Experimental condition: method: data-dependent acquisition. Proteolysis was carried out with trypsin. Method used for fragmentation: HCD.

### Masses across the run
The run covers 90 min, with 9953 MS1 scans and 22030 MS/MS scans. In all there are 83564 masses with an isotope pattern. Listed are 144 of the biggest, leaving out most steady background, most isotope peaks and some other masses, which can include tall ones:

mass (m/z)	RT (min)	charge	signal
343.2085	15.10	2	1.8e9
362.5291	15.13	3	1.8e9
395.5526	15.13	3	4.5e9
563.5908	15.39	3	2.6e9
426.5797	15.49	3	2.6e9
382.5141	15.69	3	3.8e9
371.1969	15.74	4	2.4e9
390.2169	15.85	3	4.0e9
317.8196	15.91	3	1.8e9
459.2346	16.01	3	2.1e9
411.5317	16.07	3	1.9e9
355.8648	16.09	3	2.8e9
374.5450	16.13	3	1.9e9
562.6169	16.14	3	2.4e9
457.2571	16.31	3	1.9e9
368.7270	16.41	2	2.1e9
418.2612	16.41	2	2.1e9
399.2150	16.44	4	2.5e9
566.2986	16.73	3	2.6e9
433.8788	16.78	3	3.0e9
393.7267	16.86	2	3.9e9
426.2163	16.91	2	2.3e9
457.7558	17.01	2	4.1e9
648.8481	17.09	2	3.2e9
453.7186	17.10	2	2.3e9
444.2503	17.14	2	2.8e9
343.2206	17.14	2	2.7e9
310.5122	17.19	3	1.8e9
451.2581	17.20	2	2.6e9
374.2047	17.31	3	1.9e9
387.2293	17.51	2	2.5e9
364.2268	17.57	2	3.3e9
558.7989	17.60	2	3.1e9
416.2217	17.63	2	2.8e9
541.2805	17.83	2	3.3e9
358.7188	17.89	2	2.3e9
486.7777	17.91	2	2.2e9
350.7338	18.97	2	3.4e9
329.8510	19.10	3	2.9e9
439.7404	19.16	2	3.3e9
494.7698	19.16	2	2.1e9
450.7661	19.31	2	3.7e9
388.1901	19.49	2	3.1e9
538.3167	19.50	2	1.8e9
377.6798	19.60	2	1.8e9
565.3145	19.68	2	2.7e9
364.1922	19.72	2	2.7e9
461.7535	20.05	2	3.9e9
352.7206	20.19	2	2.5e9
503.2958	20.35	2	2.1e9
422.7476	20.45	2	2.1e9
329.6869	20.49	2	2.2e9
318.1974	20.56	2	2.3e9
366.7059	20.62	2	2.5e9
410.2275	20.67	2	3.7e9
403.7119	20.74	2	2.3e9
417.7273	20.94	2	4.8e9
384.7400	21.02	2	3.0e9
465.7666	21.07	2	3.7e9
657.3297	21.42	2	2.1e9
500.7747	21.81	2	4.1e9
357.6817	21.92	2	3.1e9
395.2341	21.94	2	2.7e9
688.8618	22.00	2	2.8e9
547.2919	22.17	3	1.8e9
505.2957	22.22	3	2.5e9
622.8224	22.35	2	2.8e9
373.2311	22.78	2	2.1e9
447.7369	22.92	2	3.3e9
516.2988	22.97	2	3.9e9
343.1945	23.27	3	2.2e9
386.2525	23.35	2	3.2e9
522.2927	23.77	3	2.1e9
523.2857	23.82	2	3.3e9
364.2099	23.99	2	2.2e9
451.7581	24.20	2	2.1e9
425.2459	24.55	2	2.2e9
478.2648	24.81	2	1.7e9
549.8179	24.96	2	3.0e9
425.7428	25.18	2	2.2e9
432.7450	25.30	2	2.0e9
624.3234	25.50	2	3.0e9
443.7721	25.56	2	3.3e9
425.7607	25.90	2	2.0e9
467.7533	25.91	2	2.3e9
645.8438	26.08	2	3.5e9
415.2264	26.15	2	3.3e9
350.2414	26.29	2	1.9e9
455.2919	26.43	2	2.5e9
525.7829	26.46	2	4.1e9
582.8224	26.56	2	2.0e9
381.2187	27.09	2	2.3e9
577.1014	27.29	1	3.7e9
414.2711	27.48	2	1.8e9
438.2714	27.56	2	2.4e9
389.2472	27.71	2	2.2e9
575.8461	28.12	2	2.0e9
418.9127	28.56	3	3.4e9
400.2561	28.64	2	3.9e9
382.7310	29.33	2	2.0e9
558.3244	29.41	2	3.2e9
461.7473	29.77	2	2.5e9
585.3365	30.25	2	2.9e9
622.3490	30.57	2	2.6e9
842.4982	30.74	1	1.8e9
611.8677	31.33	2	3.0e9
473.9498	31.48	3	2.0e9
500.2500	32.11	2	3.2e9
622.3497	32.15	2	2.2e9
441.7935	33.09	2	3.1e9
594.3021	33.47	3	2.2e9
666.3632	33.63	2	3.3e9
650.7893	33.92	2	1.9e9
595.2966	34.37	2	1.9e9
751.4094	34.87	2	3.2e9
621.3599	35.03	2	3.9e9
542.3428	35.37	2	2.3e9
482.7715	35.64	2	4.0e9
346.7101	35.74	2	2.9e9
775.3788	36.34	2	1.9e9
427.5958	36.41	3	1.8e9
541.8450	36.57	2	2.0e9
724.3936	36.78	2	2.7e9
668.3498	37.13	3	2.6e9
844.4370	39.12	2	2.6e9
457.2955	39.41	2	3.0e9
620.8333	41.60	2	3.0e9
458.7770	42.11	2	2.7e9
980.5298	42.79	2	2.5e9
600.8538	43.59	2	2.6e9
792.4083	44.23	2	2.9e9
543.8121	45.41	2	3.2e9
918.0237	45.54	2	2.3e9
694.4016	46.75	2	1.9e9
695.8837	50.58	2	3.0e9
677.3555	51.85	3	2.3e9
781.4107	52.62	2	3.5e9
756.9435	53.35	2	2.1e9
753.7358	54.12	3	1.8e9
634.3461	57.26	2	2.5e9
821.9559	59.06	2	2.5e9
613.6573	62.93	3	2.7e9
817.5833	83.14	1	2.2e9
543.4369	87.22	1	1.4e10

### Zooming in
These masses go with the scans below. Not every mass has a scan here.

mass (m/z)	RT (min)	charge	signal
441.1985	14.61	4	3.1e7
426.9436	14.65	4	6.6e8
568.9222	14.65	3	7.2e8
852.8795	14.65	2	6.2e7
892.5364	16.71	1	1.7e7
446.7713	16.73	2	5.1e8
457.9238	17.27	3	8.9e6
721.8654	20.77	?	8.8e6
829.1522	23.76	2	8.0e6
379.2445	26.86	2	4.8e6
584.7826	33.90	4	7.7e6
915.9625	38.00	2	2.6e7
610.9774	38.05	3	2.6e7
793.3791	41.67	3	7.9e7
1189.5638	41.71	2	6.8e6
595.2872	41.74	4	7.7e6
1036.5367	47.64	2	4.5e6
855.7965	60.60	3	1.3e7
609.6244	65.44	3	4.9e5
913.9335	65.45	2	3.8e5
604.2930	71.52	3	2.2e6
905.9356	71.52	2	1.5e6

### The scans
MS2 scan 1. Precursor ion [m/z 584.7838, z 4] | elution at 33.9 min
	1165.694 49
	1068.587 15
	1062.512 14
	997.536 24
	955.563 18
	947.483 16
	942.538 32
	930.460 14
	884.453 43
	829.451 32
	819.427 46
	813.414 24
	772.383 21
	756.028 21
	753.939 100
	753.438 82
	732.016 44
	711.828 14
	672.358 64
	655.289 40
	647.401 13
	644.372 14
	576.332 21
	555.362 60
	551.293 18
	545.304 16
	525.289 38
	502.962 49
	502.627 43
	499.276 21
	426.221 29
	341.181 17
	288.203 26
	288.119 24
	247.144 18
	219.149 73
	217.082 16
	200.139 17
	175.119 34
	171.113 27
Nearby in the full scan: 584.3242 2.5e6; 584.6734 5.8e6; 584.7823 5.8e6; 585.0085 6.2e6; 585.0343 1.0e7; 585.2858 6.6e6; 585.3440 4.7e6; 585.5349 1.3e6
Call: AASEAVKDAALSC[+57.0215]DQFFVNHR
Match confidence: 99%
Close rivals: nothing close
Fragment assignments:
672.358 y5
819.427 y6
732.016 y19+++
655.289 y10++
525.289 y4
175.119 y1
426.221 y3
288.119 int. ASE
772.383 b8
947.483 y7
1062.512 y8
930.460 y7-NH3
711.828 y11++

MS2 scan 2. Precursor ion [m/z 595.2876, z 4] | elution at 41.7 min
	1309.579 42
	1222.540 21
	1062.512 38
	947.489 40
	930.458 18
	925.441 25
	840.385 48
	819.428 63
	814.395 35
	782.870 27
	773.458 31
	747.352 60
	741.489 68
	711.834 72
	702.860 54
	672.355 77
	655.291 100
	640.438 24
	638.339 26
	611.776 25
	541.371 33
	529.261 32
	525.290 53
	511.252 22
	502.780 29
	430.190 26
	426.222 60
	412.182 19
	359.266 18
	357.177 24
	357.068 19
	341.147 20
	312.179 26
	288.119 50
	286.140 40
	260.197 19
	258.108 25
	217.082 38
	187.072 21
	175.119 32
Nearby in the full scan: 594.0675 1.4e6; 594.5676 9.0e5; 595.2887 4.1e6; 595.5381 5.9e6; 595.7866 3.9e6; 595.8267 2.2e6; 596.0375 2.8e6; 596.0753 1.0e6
Against scan 1, this peptide measures about 42.02 Da heavier. The peaks in common include scan 1's y3, y4, y5, y6, y7, y8, y10++ and y11++. Moved by the same mass: scan 1's b8 to 814.395.
Call: AASEAVK[+42.0106]DAALSC[+57.0215]DQFFVNHR
Match confidence: 90%
Close rivals: nothing close
Fragment assignments:
655.291 y10++
672.355 y5
711.834 y11++
819.428 y6
747.352 y12++
426.222 y3
525.290 y4
288.119 int. ASE
840.385 y14++
1309.579 y10
947.489 y7
286.140 int. K[+42.0106]D
217.082 int. SE
1062.512 y8
814.395 b8
175.119 y1
529.261 b6
782.870 y13++
430.190 b5
312.179 y2
611.776 y9++
925.441 y15++
258.108 int. DAA
357.177 int. K[+42.0106]DA
511.252 b6-H2O
187.072 int. DA
1222.540 y9
341.147 b4-H2O
412.182 b5-H2O
930.458 y7-NH3

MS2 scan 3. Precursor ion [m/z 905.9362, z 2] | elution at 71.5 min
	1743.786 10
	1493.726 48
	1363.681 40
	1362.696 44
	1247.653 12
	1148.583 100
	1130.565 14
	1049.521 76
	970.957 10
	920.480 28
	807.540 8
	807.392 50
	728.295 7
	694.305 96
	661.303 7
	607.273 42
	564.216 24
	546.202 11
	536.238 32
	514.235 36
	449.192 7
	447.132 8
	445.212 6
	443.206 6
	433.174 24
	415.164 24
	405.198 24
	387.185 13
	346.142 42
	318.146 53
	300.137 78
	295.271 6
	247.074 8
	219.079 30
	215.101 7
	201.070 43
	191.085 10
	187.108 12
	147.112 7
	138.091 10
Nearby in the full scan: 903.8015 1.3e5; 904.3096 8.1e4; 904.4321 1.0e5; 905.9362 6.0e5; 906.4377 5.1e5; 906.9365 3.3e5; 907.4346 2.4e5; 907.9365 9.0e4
Call: MSVMDVVELISAMEEK
Match confidence: 99%
Close rivals: nothing close
Fragment assignments:
1148.583 y10
694.305 y6
300.137 b3-H2O
1049.521 y9
318.146 b3
807.392 y7
1493.726 y13
1362.696 y12
201.070 b2-H2O
346.142 int. VMD
607.273 y5
536.238 y4
219.079 b2
920.480 y8
564.216 b5
405.198 y3
433.174 int. SVMD
1130.565 y10-H2O
387.185 y3-H2O
187.108 int. SV
1247.653 y11
546.202 b5-H2O
191.085 a2
247.074 int. MD
449.192 b4
147.112 y1
215.101 int. DV
445.212 int. VMDV

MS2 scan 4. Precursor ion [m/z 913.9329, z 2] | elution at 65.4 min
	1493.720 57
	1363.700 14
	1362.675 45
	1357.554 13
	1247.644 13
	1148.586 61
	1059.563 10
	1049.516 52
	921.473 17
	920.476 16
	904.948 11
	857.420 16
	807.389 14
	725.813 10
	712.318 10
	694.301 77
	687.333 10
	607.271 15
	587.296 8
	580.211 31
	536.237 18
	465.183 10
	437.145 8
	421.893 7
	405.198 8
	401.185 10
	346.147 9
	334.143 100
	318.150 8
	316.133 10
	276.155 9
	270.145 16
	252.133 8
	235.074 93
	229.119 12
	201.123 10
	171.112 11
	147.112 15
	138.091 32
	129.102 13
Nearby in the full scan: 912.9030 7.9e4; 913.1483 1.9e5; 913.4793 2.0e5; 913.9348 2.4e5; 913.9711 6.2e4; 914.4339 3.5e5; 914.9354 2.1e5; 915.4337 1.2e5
Compared with scan 3, the neutral mass is about 15.99 Da heavier. Recurring here: that scan's y6, y7, y8, y9, y10, y11, y12 and y13. Moved by the same mass: scan 3's b2 to 235.074, b3 to 334.143, b4 to 465.183, b5 to 580.211.
Call: M[+15.9949]SVMDVVELISAMEEK
Match confidence: 99%
Close rivals: nothing close
Fragment assignments:
334.143 b3
235.074 b2
694.301 y6
1148.586 y10
1493.720 y13
1049.516 y9
1362.675 y12
580.211 b5
536.237 y4
921.473 y8 isotope
920.476 y8
270.145 b3-CH4SO
607.271 y5
147.112 y1
807.389 y7
129.102 y1-H2O
1247.644 y11
229.119 int. VE
465.183 b4
316.133 b3-H2O
401.185 b4-CH4SO
201.123 int. IS
276.155 y2
405.198 y3
318.150 int. SVM

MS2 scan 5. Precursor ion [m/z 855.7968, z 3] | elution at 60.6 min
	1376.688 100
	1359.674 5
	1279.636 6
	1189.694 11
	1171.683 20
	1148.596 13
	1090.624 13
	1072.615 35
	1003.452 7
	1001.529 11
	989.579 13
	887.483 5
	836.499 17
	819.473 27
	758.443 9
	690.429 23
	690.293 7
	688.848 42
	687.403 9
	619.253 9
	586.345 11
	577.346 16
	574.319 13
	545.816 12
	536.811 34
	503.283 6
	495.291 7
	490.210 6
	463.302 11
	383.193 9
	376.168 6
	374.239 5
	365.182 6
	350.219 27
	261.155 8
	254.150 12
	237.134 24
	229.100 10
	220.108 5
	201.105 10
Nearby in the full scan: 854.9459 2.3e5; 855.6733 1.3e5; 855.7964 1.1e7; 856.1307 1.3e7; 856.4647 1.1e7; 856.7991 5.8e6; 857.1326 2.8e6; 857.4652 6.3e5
Call: VHIINLEK[+42.0106]TVPMFNEALAELNK
Match confidence: 90%
Close rivals: nothing close
Fragment assignments:
1376.688 y12
688.848 y12++
1072.615 b9-H2O
536.811 b9-H2O++
819.473 b7
350.219 b3
237.134 b2
690.429 b6
1171.683 b10-H2O
577.346 b5
1090.624 b9
574.319 y5
989.579 b8
1148.596 y10
545.816 b9++
1189.694 b10
1001.529 y9
586.345 b10-H2O++
463.302 b4
201.105 int. PM-CO
229.100 int. PM
758.443 y7
619.253 int. PMFNE
687.403 y6
261.155 y2
495.291 b8++
690.293 int. PMFNEA
503.283 y4
376.168 int. PMF
490.210 int. PMFN
1279.636 y11
887.483 y8
374.239 y3

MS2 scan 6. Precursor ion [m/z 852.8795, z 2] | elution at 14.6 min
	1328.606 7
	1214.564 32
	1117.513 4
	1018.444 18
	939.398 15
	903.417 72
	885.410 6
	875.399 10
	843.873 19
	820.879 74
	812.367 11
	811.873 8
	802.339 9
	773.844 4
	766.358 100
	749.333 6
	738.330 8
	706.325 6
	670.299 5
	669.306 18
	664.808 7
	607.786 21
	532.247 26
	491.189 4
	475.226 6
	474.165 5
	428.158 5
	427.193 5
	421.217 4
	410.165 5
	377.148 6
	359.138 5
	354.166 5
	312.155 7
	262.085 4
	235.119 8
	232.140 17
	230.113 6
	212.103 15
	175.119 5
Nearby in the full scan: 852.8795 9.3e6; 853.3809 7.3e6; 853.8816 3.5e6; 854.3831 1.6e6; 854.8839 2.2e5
Call: GTAM[+15.9949]NPVDHPHGGGEGR
Match confidence: 99%
Close rivals: nothing close
Fragment assignments:
766.358 y8
820.879 p-CH4SO++
903.417 y9
1214.564 y12
532.247 y6
607.786 y12++
843.873 p-H2O++
1018.444 y10
669.306 y7
232.140 y2
212.103 b3-H2O
939.398 b9
875.399 b9-CH4SO
802.339 b8
738.330 y14++
235.119 int. HP
1328.606 y13
312.155 int. PVD
664.808 y13++
475.226 y5
706.325 y14-CH4SO++
749.333 y8-NH3
885.410 y9-H2O
377.148 b4
230.113 b3
474.165 b5-NH3
359.138 b4-H2O
427.193 b5-CH4SO
175.119 y1
491.189 b5
1117.513 y11
773.844 y15++
262.085 int. M[+15.9949]N

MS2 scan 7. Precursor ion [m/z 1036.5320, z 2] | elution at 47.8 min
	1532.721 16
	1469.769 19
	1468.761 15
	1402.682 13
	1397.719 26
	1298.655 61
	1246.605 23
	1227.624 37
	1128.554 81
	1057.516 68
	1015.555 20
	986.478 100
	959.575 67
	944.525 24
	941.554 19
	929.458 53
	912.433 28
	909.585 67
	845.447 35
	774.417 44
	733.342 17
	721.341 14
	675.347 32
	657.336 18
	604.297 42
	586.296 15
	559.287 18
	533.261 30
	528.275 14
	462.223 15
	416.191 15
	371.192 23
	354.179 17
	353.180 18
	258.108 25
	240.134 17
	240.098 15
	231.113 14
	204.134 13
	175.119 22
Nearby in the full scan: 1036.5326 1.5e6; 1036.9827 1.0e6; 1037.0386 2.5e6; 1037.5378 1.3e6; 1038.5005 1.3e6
Call: FGVSAAAAVAVAAGPVEAAEEK[+57.0215]
Match confidence: 20%
Close rivals: FGVSAAAAVAVAAGPVEAAE[+57.0215]EK [10%]; FGVSAAAAVAVAAGPVEAAEE[+57.0215]K [10%]
Positional isomers that this scan does not fully resolve.
Fragment assignments (best match):
986.478 y9
1128.554 y11
1057.516 y10
1298.655 y13
929.458 y8
774.417 b9
604.297 b7
1227.624 y12
845.447 b10
675.347 b8
533.261 y4
912.433 y8-NH3
1397.719 y14
944.525 b11
371.192 int. VEAA
1015.555 b12
1469.769 b17 isotope
657.336 b8-H2O
733.342 y6
1468.761 b17
586.296 b7-H2O
462.223 y3
204.134 y1

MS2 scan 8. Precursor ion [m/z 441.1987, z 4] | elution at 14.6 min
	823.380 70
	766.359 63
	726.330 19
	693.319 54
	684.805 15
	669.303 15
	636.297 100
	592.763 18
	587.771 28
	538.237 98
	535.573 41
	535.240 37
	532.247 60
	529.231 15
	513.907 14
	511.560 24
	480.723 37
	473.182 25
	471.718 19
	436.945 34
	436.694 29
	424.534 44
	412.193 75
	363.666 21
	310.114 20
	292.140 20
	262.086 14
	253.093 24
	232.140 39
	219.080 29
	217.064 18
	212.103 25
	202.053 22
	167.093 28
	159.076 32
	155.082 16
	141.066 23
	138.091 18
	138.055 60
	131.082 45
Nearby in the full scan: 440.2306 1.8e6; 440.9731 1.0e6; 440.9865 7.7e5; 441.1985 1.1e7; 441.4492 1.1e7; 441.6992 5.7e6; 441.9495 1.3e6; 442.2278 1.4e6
Against scan 6, the neutral mass is about 57.02 Da heavier. The peaks in common include scan 6's y2 and y6. Moved by the same mass, divided by the ion's charge: that scan's y7 to 726.330, y8 to 823.380, y12++ to 636.297, y13++ to 693.319.
Call: GTAM[+15.9949]NPVDHPH[+57.0215]GGGEGR
Match confidence: 65%
Close rivals: GTAM[+15.9949]NPVDHPHGGGE[+57.0215]GR [10%]
Positional isomers that this scan does not fully resolve.
Fragment assignments (best match):
636.297 y12++
538.237 y10++
412.193 y8++
823.380 y8
532.247 y6
693.319 y13++
131.082 a2
424.534 y12+++
535.573 y15+++ isotope
232.140 y2
535.240 y15+++
480.723 y9++
436.945 p-NH3++++
159.076 b2
219.080 int. AM[+15.9949]
436.694 p-H2O++++
587.771 y11++
212.103 b3-H2O
473.182 b5-H2O
511.560 y14+++
253.093 int. DH
141.066 b2-H2O
363.666 y7++
292.140 int. PH[+57.0215]
471.718 y9-H2O++
726.330 y7
669.303 b7-H2O
529.231 y10-H2O++
684.805 y13-NH3++
262.086 int. M[+15.9949]N

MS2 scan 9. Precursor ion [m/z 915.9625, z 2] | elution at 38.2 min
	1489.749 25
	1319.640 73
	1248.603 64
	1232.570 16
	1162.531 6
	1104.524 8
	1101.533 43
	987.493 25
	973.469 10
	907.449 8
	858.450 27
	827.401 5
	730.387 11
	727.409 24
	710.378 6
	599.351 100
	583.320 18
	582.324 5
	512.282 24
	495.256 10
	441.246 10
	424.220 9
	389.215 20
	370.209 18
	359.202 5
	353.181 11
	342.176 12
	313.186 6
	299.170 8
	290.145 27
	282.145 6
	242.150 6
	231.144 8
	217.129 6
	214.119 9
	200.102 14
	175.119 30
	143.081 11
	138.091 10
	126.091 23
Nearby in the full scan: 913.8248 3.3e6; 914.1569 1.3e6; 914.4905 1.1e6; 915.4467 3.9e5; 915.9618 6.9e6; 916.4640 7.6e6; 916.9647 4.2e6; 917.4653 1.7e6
Call: AAAQK[+42.0106]AFNEMQPIVDR
Match confidence: 90%
Close rivals: nothing close
Fragment assignments:
599.351 y5
1319.640 y11
1248.603 y10
1101.533 y9
175.119 y1
858.450 y7
290.145 y2
1489.749 y12
987.493 y8
727.409 y6
512.282 b5
126.091 K(ac)-NH3 immonium
389.215 y3
583.320 b6
370.209 int. AQK[+42.0106]
1232.570 b11
200.102 int. AQ
342.176 b4
143.081 b2
730.387 b7
441.246 int. AAQK[+42.0106]
495.256 b5-NH3
973.469 b9
214.119 b3
907.449 p-NH3++
299.170 int. QK[+42.0106]
710.378 y6-NH3
242.150 int. K[+42.0106]A
582.324 y5-NH3
827.401 b8-NH3

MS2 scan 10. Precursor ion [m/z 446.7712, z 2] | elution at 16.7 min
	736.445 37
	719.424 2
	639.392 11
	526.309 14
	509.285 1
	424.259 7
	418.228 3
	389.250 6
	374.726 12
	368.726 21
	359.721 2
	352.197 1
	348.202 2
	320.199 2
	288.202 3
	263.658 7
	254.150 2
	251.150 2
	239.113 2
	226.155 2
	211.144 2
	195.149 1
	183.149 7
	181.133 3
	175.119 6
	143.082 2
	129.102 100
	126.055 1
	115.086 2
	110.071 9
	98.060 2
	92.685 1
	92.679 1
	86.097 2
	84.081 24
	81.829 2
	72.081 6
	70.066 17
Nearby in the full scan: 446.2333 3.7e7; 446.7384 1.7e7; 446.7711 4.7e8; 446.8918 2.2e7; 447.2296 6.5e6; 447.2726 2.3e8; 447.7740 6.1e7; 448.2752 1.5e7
Call: [+57.0215]-VPLHTLR
Match confidence: 90%
Close rivals: nothing close
Fragment assignments:
129.102 a1
736.445 y6
368.726 y6++
70.066 P immonium
526.309 y4
639.392 y5
110.071 H immonium
183.149 int. PL-CO
263.658 y4++
72.081 V immonium
175.119 y1
389.250 y3
288.202 y2
86.097 L/I immonium
320.199 y5++
348.202 int. PLH
226.155 a2
251.150 int. LH
211.144 int. PL
239.113 int. HT
254.150 b2
719.424 y6-NH3
509.285 y4-NH3
352.197 int. LHT

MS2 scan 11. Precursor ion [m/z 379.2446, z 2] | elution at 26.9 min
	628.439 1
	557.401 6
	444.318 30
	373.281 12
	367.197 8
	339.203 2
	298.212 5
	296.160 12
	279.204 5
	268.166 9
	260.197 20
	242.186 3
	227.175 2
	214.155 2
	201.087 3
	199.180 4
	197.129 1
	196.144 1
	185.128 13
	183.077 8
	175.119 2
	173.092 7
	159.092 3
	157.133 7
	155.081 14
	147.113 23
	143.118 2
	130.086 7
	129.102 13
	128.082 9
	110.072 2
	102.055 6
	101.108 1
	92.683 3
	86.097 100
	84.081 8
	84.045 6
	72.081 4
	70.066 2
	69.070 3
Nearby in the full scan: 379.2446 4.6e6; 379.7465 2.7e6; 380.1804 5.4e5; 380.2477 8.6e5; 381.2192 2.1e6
Call: EAIALLK
Match confidence: 99%
Close rivals: nothing close
Fragment assignments:
86.097 L/I immonium
444.318 y4
147.113 y1
260.197 y2
185.128 int. AI
129.102 y1-H2O
373.281 y3
296.160 b3-H2O
367.197 b4-H2O
183.077 b2-H2O
84.081 K-NH3 immonium
157.133 int. AI-CO
130.086 y1-NH3
173.092 a2
84.045 E-H2O immonium
557.401 y5
102.055 a1
279.204 y5++
298.212 int. IAL
199.180 int. LL-CO
201.087 b2
242.186 y2-H2O
227.175 int. LL
101.108 K immonium
628.439 y6

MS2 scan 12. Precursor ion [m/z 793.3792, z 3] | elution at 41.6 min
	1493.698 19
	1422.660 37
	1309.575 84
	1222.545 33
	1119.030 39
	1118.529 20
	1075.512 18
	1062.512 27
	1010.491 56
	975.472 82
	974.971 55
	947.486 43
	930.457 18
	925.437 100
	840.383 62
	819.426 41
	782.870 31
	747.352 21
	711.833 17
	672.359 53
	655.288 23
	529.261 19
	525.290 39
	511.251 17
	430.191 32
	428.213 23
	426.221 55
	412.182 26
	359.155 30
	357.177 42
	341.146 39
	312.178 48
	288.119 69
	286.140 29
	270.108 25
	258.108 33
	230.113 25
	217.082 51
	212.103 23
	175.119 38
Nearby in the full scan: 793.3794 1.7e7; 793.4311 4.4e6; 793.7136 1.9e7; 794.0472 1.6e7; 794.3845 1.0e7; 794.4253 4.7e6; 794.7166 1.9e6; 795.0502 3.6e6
Same neutral mass as scan 2, at another charge and at about the same time. The peaks in common include that scan's y9, y10, y10++, y11++, y12++, y13++, y14++ and y15++.
Call: AASEAVK[+42.0106]DAALSC[+57.0215]DQFFVNHR
Match confidence: 90%
Close rivals: nothing close
Fragment assignments:
925.437 y15++
1309.575 y10
975.472 y16++ isotope
288.119 int. ASE
840.383 y14++
1010.491 y17++
426.221 y3
974.971 y16++
672.359 y5
217.082 int. SE
312.178 y2
947.486 y7
357.177 int. K[+42.0106]DA
819.426 y6
525.290 y4
1119.030 y19++ isotope
341.146 b4-H2O
175.119 y1
1422.660 y11
1222.545 y9
258.108 int. DAA
430.191 b5
782.870 y13++
359.155 b4
286.140 int. K[+42.0106]D
1062.512 y8
412.182 b5-H2O
230.113 b3
270.108 int. ASE-H2O
428.213 int. K[+42.0106]DAA
212.103 b3-H2O
655.288 y10++
747.352 y12++
1118.529 y19++
1493.698 y12
529.261 b6
930.457 y7-NH3
511.251 b6-H2O
711.833 y11++

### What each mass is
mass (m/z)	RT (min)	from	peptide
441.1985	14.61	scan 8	GTAM[+15.9949]NPVDHPH[+57.0215]GGGEGR (uncertain)
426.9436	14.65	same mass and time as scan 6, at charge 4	GTAM[+15.9949]NPVDHPHGGGEGR
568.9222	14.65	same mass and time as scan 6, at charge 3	GTAM[+15.9949]NPVDHPHGGGEGR
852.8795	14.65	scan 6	GTAM[+15.9949]NPVDHPHGGGEGR
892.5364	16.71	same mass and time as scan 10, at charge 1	[+57.0215]-VPLHTLR
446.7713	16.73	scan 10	[+57.0215]-VPLHTLR
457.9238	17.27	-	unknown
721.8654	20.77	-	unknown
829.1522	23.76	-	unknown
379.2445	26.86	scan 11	EAIALLK
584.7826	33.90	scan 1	AASEAVKDAALSC[+57.0215]DQFFVNHR
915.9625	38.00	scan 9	AAAQK[+42.0106]AFNEMQPIVDR
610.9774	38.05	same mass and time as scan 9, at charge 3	AAAQK[+42.0106]AFNEMQPIVDR
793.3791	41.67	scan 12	AASEAVK[+42.0106]DAALSC[+57.0215]DQFFVNHR
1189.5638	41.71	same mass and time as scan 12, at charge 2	AASEAVK[+42.0106]DAALSC[+57.0215]DQFFVNHR
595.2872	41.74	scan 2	AASEAVK[+42.0106]DAALSC[+57.0215]DQFFVNHR
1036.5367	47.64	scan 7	FGVSAAAAVAVAAGPVEAAEEK[+57.0215] (only a guess)
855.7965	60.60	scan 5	VHIINLEK[+42.0106]TVPMFNEALAELNK
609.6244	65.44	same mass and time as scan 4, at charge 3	M[+15.9949]SVMDVVELISAMEEK
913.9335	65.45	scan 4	M[+15.9949]SVMDVVELISAMEEK
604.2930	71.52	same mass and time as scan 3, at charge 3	MSVMDVVELISAMEEK
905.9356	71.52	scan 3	MSVMDVVELISAMEEK